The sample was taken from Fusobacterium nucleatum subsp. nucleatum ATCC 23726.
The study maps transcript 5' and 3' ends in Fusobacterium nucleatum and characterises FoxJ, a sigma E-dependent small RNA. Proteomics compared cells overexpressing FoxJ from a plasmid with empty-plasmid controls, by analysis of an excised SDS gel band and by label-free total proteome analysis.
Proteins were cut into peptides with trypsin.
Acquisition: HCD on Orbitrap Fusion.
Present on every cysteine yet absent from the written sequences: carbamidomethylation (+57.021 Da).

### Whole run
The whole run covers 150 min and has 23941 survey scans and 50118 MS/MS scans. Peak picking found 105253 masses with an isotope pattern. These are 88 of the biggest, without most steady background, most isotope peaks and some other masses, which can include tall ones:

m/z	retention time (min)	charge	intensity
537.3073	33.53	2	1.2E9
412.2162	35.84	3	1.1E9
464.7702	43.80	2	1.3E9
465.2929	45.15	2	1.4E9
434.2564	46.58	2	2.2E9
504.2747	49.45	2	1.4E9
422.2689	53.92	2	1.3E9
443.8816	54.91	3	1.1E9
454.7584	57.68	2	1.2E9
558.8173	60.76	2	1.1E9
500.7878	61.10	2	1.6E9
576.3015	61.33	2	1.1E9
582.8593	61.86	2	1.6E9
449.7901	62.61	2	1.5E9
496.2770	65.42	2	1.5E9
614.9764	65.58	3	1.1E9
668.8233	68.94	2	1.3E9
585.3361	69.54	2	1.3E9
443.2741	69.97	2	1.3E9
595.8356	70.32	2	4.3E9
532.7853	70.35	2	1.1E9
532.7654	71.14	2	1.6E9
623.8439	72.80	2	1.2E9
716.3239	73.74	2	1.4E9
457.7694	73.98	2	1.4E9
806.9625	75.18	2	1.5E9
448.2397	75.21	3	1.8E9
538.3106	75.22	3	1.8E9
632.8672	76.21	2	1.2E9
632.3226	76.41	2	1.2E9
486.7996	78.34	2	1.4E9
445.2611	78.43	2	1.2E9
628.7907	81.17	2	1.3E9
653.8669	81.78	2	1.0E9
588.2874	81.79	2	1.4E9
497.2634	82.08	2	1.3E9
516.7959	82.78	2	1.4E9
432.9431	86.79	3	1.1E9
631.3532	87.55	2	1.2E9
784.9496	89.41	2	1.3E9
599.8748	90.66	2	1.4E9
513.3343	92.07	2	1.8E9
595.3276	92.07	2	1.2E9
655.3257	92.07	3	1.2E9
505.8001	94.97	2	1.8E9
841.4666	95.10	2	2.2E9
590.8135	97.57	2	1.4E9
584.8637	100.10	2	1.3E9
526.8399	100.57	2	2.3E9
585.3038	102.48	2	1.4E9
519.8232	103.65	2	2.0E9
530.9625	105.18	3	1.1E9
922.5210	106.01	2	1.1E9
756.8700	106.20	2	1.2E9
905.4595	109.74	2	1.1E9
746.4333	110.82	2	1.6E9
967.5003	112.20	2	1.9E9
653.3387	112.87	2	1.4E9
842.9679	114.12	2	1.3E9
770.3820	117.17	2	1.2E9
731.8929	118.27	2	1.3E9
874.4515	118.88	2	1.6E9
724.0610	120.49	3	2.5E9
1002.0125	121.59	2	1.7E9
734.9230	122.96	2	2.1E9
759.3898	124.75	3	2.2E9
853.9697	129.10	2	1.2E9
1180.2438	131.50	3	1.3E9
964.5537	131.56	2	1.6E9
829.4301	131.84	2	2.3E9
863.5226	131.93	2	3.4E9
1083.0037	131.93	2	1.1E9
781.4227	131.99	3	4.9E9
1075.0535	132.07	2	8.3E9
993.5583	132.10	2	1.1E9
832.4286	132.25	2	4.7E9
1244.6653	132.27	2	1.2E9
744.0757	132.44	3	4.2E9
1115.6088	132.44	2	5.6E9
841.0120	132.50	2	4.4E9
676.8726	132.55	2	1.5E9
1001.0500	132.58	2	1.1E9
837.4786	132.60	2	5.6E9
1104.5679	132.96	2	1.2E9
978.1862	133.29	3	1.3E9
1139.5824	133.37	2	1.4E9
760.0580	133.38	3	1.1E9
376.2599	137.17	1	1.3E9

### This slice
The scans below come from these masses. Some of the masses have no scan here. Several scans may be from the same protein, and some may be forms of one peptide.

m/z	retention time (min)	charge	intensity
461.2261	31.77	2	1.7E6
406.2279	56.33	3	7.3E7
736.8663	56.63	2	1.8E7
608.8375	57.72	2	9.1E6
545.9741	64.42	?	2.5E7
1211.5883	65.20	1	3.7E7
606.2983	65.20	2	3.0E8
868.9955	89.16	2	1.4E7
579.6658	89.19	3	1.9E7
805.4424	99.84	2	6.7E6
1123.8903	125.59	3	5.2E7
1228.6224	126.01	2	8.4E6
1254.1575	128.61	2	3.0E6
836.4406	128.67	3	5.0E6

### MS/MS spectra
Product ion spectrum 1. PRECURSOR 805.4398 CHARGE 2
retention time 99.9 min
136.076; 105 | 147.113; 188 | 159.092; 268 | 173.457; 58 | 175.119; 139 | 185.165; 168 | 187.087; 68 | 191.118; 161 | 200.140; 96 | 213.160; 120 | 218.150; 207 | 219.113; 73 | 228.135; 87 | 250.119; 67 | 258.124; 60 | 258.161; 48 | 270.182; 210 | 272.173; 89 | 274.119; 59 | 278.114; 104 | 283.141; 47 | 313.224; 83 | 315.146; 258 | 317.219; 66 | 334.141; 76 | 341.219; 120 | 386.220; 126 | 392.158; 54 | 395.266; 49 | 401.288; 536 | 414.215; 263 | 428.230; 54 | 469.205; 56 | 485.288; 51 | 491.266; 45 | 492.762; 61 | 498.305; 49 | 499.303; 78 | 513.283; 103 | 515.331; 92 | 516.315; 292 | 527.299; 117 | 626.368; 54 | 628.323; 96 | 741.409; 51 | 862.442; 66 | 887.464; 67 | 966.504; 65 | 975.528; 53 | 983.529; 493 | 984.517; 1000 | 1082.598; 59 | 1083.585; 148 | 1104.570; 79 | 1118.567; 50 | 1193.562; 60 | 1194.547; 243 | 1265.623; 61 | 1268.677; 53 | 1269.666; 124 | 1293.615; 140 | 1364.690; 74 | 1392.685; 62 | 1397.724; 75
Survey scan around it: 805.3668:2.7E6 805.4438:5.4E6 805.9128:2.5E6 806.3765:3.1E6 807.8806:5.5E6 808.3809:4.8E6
Top candidate: IVGAWVPGQADN(deam)LLR
Posterior probability: 95%
Annotated peaks: [(175.119, "y1 +R"), (401.288, "y3 +LL"), (516.315, "y4 +N(deam)"), (887.464, "y8"), (984.517, "y9 +P"), (492.762, "y9^2"), (1083.585, "y10 +V"), (1269.666, "y11 +W"), (1397.724, "y13 +GA"), (213.160, "b2 +IV"), (270.182, "b3 +G"), (341.219, "b4 +A"), (527.299, "b5 +W"), (626.368, "b6 +V"), (498.305, "y4-H2O"), (966.504, "y9-H2O"), (185.165, "a2"), (313.224, "a4"), (499.303, "a5"), (228.135, "int VGA"), (258.124, "int AW"), (283.141, "int PGQ"), (315.146, "int GAW"), (414.215, "int VGAW"), (469.205, "int PGQAD"), (159.092, "Imm-W")]

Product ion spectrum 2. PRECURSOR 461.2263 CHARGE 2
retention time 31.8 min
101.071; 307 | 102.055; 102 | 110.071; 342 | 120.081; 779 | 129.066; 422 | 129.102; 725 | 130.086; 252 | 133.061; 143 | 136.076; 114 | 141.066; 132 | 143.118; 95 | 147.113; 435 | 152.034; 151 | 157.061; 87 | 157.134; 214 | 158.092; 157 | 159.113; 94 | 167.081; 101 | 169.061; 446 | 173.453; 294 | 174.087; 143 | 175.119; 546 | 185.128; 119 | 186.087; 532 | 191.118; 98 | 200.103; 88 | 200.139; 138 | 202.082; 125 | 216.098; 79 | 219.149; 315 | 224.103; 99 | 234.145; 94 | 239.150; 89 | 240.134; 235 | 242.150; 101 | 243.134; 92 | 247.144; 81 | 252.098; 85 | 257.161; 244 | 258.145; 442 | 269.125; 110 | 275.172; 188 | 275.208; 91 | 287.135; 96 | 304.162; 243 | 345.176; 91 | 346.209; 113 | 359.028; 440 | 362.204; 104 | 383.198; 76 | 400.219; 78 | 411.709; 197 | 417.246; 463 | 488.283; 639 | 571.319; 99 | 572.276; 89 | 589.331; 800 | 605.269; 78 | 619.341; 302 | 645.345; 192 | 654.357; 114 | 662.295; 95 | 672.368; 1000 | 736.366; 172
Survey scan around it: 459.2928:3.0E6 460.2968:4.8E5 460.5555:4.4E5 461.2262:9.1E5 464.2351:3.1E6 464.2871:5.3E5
Top candidate: GQM(ox)TALER
Posterior probability: 99%
Annotated peaks: [(175.119, "y1 +R"), (304.162, "y2 +E"), (417.246, "y3 +L"), (488.283, "y4 +A"), (589.331, "y5 +T"), (736.366, "y6 +M(ox)"), (186.087, "b2 +GQ"), (287.135, "y2-NH3"), (400.219, "y3-NH3"), (571.319, "y5-H2O"), (672.368, "y6-CH4SO"), (169.061, "b2-NH3"), (269.125, "b3-CH4SO"), (158.092, "a2"), (101.071, "Imm-Q"), (102.055, "Imm-E")]

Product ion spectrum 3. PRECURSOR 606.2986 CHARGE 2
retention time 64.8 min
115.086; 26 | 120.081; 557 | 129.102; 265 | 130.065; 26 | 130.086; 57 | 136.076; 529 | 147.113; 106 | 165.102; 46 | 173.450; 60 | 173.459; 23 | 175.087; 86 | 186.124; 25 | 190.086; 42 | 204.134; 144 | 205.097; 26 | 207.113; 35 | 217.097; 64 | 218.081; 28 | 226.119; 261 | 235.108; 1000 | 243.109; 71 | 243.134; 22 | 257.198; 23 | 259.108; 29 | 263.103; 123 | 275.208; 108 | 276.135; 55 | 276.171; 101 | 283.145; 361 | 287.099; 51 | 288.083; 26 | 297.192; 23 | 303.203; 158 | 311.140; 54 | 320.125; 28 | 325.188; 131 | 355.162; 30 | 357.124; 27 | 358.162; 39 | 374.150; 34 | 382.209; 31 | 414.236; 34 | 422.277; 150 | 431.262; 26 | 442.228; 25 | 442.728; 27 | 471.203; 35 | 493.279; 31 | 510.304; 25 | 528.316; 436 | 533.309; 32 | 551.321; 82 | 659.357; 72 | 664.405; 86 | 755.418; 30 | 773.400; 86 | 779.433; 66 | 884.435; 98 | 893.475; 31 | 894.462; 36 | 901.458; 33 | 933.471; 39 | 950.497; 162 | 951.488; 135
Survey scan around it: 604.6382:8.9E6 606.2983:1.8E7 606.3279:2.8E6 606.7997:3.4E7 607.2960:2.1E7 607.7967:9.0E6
Top candidate: YFQNMPQVGK
Posterior probability: 99%
Annotated peaks: [(147.113, "y1 +K"), (204.134, "y2 +G"), (303.203, "y3 +V"), (431.262, "y4 +Q"), (528.316, "y5 +P"), (659.357, "y6 +M"), (773.400, "y7 +N"), (901.458, "y8 +Q"), (311.140, "b2 +YF"), (129.102, "y1-H2O"), (130.086, "y1-NH3"), (186.124, "y2-H2O"), (414.236, "y4-NH3"), (884.435, "y8-NH3"), (283.145, "a2"), (226.119, "int PQ"), (243.109, "int QN"), (276.135, "int FQ"), (325.188, "int PQV"), (374.150, "int QNM"), (382.209, "int PQVG"), (471.203, "int QNMP"), (120.081, "Imm-F"), (136.076, "Imm-Y")]
Looks chimeric with: DFGNDIEFKK, 2+, precursor 606.80. Ions: b2 263.103, y2 275.208, b3 320.125, y3 422.277, y4 551.321, y5 664.405, y6 779.433, y7 893.475, y8 950.497

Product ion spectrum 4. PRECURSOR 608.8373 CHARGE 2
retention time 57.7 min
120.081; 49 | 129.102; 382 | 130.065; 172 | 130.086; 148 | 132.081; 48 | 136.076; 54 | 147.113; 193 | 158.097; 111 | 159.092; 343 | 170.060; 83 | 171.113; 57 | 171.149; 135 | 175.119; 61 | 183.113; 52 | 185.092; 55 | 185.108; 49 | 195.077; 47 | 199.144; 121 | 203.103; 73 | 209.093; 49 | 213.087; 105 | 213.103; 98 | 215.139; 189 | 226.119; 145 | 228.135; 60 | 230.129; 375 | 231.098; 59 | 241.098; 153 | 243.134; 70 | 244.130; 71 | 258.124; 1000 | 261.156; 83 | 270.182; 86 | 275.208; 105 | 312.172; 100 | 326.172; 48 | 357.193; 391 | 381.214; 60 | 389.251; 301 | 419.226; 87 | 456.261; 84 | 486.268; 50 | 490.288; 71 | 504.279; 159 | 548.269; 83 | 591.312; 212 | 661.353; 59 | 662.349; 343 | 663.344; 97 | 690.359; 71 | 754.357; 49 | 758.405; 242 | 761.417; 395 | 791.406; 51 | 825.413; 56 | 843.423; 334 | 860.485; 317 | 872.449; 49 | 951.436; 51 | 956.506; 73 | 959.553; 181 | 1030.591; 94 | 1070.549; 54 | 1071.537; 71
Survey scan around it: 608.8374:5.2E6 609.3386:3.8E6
Top candidate: WAVVVASDNKK
Posterior probability: 99%
Annotated peaks: [(147.113, "y1 +K"), (275.208, "y2 +K"), (389.251, "y3 +N"), (504.279, "y4 +D"), (591.312, "y5 +S"), (662.349, "y6 +A"), (761.417, "y7 +V"), (381.214, "y7^2"), (860.485, "y8 +V"), (959.553, "y9 +V"), (1030.591, "y10 +A"), (258.124, "b2 +WA"), (357.193, "b3 +V"), (456.261, "b4 +V"), (129.102, "y1-H2O"), (130.086, "y1-NH3"), (486.268, "y4-H2O"), (230.129, "a2"), (171.113, "int AV"), (171.149, "int VV-CO"), (199.144, "int VV"), (270.182, "int AVV"), (159.092, "Imm-W")]

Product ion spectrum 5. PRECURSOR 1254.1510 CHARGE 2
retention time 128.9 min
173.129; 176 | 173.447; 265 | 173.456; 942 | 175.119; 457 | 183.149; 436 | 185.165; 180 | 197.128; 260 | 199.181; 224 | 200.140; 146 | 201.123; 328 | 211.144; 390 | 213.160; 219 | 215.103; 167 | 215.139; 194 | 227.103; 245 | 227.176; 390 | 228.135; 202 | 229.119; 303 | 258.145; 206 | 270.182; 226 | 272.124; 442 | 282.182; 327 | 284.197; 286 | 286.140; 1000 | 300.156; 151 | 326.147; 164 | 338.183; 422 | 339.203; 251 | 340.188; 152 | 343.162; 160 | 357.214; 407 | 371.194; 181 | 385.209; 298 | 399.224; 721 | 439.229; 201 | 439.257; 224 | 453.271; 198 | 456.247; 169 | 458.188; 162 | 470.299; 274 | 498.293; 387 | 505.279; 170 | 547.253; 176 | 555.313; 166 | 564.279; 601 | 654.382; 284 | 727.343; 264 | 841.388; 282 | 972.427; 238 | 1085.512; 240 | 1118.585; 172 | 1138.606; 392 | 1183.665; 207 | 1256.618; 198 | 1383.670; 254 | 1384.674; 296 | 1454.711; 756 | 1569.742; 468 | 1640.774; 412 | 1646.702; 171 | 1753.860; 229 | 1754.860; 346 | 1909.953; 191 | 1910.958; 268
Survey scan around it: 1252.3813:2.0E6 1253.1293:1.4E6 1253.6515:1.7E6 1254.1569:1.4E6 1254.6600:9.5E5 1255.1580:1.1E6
Top candidate: VDGLLVGVVANAQGLLM(ox)NYPEYR
Posterior probability: 99%
Annotated peaks: [(175.119, "y1 +R"), (338.183, "y2 +Y"), (564.279, "y4 +PE"), (727.343, "y5 +Y"), (841.388, "y6 +N"), (1754.860, "y15"), (1910.958, "y17 +GV"), (1118.585, "y20^2 +LLV"), (215.103, "b2 +VD"), (272.124, "b3 +G"), (385.209, "b4 +L"), (498.293, "b5 +L"), (654.382, "b7 +VG"), (547.253, "y4-NH3"), (357.214, "a4"), (470.299, "a5"), (270.182, "int LVG"), (284.197, "int GLL"), (286.140, "int DGL"), (399.224, "int DGLL")]

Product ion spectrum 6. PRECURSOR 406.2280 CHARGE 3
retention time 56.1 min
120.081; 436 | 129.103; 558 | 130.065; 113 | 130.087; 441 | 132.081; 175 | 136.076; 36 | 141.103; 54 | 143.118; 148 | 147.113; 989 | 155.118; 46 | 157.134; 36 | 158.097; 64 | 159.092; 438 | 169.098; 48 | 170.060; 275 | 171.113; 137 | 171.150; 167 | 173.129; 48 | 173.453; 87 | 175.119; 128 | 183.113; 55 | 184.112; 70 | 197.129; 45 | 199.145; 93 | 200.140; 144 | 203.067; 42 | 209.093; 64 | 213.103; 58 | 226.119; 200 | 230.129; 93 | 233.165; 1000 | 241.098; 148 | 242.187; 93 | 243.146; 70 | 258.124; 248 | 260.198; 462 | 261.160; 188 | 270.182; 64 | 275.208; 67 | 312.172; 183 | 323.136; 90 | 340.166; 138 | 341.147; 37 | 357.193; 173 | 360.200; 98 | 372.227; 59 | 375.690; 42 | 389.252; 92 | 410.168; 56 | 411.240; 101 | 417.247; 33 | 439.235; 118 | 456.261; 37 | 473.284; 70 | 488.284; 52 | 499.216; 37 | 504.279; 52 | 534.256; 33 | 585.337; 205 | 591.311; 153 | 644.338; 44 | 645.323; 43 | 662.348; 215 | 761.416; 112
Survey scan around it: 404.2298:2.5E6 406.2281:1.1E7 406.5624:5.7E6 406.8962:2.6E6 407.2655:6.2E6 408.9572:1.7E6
The same neutral mass as scan 4, in a different charge state, but 2 min earlier. The peaks in common include scan 4's b4, y1, y2, y3, y4, y5, y6 and y7.
Top candidate: WAVVVASDNKK
Posterior probability: 99%
Annotated peaks: [(147.113, "y1 +K"), (275.208, "y2 +K"), (389.252, "y3 +N"), (504.279, "y4 +D"), (591.311, "y5 +S"), (662.348, "y6 +A"), (761.416, "y7 +V"), (258.124, "b2 +WA"), (357.193, "b3 +V"), (456.261, "b4 +V"), (129.103, "y1-H2O"), (130.087, "y1-NH3"), (372.227, "y3-NH3"), (644.338, "y6-H2O"), (645.323, "y6-NH3"), (230.129, "a2"), (270.182, "int AVV"), (159.092, "Imm-W")]

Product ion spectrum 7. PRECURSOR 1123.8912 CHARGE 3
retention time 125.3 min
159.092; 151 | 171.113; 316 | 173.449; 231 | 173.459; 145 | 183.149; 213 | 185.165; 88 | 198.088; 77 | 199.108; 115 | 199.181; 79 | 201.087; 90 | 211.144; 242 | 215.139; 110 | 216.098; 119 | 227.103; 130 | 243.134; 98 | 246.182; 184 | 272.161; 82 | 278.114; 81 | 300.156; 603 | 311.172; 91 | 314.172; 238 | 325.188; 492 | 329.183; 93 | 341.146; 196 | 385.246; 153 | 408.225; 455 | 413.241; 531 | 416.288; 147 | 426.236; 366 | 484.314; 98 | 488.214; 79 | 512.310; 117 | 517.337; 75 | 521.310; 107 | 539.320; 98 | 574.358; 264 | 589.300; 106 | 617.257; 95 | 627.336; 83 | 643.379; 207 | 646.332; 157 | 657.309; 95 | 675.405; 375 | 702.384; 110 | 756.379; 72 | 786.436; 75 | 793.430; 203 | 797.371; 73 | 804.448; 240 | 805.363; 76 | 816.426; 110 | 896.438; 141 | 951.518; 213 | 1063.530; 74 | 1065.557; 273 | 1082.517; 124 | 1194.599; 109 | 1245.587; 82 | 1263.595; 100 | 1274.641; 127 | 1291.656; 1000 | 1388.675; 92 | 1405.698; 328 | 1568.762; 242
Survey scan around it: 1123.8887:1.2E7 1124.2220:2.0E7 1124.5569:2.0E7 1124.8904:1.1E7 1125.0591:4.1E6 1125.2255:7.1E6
Top candidate: VAELVDEGTWYPLNTLYNPENFETGTGIVK
Posterior probability: 99%
Annotated peaks: [(246.182, "y2 +VK"), (416.288, "y4 +GI"), (517.337, "y5 +T"), (574.358, "y6 +G"), (675.405, "y7 +T"), (804.448, "y8 +E"), (951.518, "y9 +F"), (1065.557, "y10 +N"), (1194.599, "y11 +E"), (1291.656, "y12 +P"), (646.332, "y12^2"), (1405.698, "y13 +N"), (1568.762, "y14 +Y"), (171.113, "b2 +VA"), (300.156, "b3 +E"), (413.241, "b4 +L"), (512.310, "b5 +V"), (627.336, "b6 +D"), (756.379, "b7 +E"), (1263.595, "b11"), (786.436, "y8-H2O"), (1274.641, "y12-NH3"), (1388.675, "y13-NH3"), (896.438, "b9-H2O"), (1082.517, "b10-H2O"), (1245.587, "b11-H2O"), (272.161, "a3"), (385.246, "a4"), (484.314, "a5"), (183.149, "int PL-CO"), (198.088, "int NT-H2O"), (199.108, "int PE-CO"), (201.087, "int AE"), (211.144, "int PL"), (215.139, "int TL"), (216.098, "int NT"), (227.103, "int PE"), (243.134, "int EL"), (278.114, "int YN"), (311.172, "int LNT-H2O"), (314.172, "int AEL"), (325.188, "int PLN"), (329.183, "int LNT"), (341.146, "int NPE"), (426.236, "int PLNT"), (488.214, "int PENF"), (539.320, "int PLNTL"), (617.257, "int PENFE"), (702.384, "int PLNTLY"), (159.092, "Imm-W")]

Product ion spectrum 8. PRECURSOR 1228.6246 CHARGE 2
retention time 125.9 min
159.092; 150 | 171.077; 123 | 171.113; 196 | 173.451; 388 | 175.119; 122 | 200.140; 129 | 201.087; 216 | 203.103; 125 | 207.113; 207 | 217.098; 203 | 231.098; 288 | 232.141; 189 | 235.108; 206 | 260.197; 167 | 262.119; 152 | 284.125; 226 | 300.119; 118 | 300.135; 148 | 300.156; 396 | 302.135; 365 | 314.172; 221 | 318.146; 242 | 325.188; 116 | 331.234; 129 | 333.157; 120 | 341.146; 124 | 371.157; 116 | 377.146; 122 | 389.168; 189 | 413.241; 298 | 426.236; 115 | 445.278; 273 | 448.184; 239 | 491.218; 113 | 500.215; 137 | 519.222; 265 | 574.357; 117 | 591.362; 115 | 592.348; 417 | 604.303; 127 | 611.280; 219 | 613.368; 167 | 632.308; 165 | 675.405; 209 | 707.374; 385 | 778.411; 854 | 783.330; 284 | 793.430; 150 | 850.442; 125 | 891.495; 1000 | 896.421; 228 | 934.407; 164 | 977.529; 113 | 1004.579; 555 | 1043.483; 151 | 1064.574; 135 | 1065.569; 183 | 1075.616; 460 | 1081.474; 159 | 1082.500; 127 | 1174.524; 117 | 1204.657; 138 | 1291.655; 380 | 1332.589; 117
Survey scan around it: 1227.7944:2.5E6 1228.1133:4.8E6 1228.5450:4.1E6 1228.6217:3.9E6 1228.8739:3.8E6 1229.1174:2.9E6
Against scan 7, the neutral mass is about 913.42 Da lighter. Recurring here: that scan's y6, y7, y10 and y12.
Top candidate: WYPLNTLYNPENFETGTGIVK
Posterior probability: 60%
Annotated peaks: [(574.357, "y6"), (675.405, "y7 +T"), (1065.569, "y10 +NFE"), (1291.655, "y12 +PE"), (159.092, "Imm-W")]

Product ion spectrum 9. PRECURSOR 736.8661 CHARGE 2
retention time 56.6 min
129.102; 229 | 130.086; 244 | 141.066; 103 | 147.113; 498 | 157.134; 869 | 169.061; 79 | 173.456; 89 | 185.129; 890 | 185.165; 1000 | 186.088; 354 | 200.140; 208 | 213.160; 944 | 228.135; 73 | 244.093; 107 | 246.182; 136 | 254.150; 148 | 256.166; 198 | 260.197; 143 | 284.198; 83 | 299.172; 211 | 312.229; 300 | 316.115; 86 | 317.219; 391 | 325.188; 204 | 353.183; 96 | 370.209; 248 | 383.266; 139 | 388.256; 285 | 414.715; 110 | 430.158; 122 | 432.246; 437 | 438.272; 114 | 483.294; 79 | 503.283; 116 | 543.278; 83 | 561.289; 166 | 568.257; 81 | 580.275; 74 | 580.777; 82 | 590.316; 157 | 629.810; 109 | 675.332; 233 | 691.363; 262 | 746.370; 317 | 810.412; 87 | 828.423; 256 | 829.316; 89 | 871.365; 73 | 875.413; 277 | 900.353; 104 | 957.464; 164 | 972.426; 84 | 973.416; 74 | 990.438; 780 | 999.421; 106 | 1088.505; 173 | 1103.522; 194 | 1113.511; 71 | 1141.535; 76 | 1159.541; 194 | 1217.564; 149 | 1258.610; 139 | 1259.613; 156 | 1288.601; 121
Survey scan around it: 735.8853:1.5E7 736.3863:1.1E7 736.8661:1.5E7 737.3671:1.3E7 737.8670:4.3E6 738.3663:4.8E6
Top candidate: ALANIDEANEN(deam)AVK
Posterior probability: 99%
Annotated peaks: [(147.113, "y1 +K"), (246.182, "y2 +V"), (317.219, "y3 +A"), (432.246, "y4 +N(deam)"), (561.289, "y5 +E"), (675.332, "y6 +N"), (746.370, "y7 +A"), (875.413, "y8 +E"), (990.438, "y9 +D"), (1103.522, "y10 +I"), (1217.564, "y11 +N"), (1288.601, "y12 +A"), (185.129, "b2 +AL"), (256.166, "b3 +A"), (370.209, "b4 +N"), (483.294, "b5 +I"), (129.102, "y1-H2O"), (130.086, "y1-NH3"), (543.278, "y5-H2O"), (972.426, "y9-H2O"), (973.416, "y9-NH3"), (353.183, "b4-NH3"), (157.134, "a2"), (186.088, "int AN"), (200.140, "int NI-CO"), (228.135, "int NI"), (244.093, "int NE"), (299.172, "int LAN"), (316.115, "int DEA"), (430.158, "int DEAN")]

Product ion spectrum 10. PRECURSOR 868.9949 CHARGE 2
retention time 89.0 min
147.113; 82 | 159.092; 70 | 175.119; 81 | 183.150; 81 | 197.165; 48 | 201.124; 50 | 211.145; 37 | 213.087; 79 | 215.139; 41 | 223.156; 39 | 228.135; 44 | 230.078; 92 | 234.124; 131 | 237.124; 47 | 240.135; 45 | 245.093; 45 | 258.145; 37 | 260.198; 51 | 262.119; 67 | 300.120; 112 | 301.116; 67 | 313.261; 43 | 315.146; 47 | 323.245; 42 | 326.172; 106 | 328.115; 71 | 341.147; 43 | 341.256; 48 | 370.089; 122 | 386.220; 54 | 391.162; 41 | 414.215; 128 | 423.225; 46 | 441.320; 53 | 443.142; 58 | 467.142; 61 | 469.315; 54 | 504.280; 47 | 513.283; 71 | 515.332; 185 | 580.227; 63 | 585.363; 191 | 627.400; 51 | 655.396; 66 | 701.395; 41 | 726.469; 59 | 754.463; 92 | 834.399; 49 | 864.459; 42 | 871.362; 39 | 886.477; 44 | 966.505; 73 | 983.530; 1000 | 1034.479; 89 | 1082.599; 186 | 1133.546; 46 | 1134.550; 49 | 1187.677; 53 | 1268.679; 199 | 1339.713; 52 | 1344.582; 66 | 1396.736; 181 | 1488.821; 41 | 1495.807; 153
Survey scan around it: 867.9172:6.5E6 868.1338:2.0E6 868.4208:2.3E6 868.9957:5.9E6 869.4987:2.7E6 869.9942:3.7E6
Top candidate: KIVGAWVPGQADNLLR
Posterior probability: 99%
Annotated peaks: [(175.119, "y1 +R"), (515.332, "y4 +NLL"), (701.395, "y6 +AD"), (886.477, "y8 +GQ"), (983.530, "y9 +P"), (1082.599, "y10 +V"), (1268.679, "y11 +W"), (1339.713, "y12 +A"), (1396.736, "y13 +G"), (1495.807, "y14 +V"), (341.256, "b3 +KIV"), (469.315, "b5 +GA"), (655.396, "b6 +W"), (754.463, "b7 +V"), (966.505, "y9-NH3"), (323.245, "b3-H2O"), (313.261, "a3"), (441.320, "a5"), (627.400, "a6"), (726.469, "a7"), (228.135, "int NL"), (230.078, "int DN"), (301.116, "int ADN"), (315.146, "int GAW"), (414.215, "int VGAW"), (159.092, "Imm-W")]

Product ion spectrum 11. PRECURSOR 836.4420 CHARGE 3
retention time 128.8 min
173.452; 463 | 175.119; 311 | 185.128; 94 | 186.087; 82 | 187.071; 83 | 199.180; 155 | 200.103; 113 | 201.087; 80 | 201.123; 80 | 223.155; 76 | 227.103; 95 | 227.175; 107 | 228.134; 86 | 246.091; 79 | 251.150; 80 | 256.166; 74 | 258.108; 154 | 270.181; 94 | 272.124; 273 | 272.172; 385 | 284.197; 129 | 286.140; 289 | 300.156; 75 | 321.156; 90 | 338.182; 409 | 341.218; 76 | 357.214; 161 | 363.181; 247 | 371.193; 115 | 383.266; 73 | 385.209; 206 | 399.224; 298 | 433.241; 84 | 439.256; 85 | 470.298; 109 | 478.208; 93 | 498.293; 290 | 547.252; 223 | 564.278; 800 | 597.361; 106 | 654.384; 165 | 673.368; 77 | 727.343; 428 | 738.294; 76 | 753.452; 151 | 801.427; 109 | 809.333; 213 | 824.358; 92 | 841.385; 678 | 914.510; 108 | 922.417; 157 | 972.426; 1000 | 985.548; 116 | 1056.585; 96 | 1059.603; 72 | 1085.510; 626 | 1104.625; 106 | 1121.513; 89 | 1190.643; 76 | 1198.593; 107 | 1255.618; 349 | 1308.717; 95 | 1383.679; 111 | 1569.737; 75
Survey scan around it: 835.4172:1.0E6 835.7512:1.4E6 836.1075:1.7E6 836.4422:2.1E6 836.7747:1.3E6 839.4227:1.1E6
The same neutral mass as scan 5, at another charge and at about the same time. The peaks in common include scan 5's b4, b5, b7, y1, y2, y4, y5 and y6.
Top candidate: VDGLLVGVVANAQGLLM(ox)NYPEYR
Posterior probability: 90%
Annotated peaks: [(175.119, "y1 +R"), (338.182, "y2 +Y"), (564.278, "y4 +PE"), (727.343, "y5 +Y"), (841.385, "y6 +N"), (272.124, "b3 +VDG"), (385.209, "b4 +L"), (498.293, "b5 +L"), (597.361, "b6 +V"), (654.384, "b7 +G"), (753.452, "b8 +V"), (321.156, "y2-NH3"), (547.252, "y4-NH3"), (824.358, "y6-NH3"), (357.214, "a4"), (470.298, "a5"), (256.166, "int VGV"), (270.181, "int LVG"), (284.197, "int GLL"), (286.140, "int DGL"), (383.266, "int GLLV"), (399.224, "int DGLL")]
Looks chimeric with: KGTPFAAQIAAEQAAQIAMENGMR, 3+, precursor 835.42. Ions: y3 363.181, b7 673.368, b8 801.427, b9 914.510, b10 985.548, b11 1056.585

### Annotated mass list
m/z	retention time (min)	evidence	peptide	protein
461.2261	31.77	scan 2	GQM(ox)TALER	gcdA
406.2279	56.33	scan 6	WAVVVASDNKK	gcdA
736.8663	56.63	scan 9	ALANIDEANEN(deam)AVK	gcdA
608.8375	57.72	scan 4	WAVVVASDNKK	gcdA
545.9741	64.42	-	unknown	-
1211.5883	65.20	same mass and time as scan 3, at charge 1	YFQNMPQVGK	gcdA
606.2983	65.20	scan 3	YFQNMPQVGK	gcdA
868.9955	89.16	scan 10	KIVGAWVPGQADNLLR	gcdA
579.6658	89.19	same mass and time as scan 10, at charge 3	KIVGAWVPGQADNLLR	gcdA
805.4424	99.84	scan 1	IVGAWVPGQADN(deam)LLR	gcdA
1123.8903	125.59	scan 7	VAELVDEGTWYPLNTLYNPENFETGTGIVK	gcdA
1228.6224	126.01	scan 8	WYPLNTLYNPENFETGTGIVK (uncertain)	gcdA, if the peptide is right
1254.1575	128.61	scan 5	VDGLLVGVVANAQGLLM(ox)NYPEYR	a variant or close relative of gcdA
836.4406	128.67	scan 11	VDGLLVGVVANAQGLLM(ox)NYPEYR	a variant or close relative of gcdA

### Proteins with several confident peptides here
- Scans 1, 2, 3, 4, 5, 6, 7, 9, 10 and 11: 8 peptides of Glutaconyl-CoA decarboxylase subunit alpha (gcdA, D5RC23) or of its close relatives. Scan 8 may belong here too.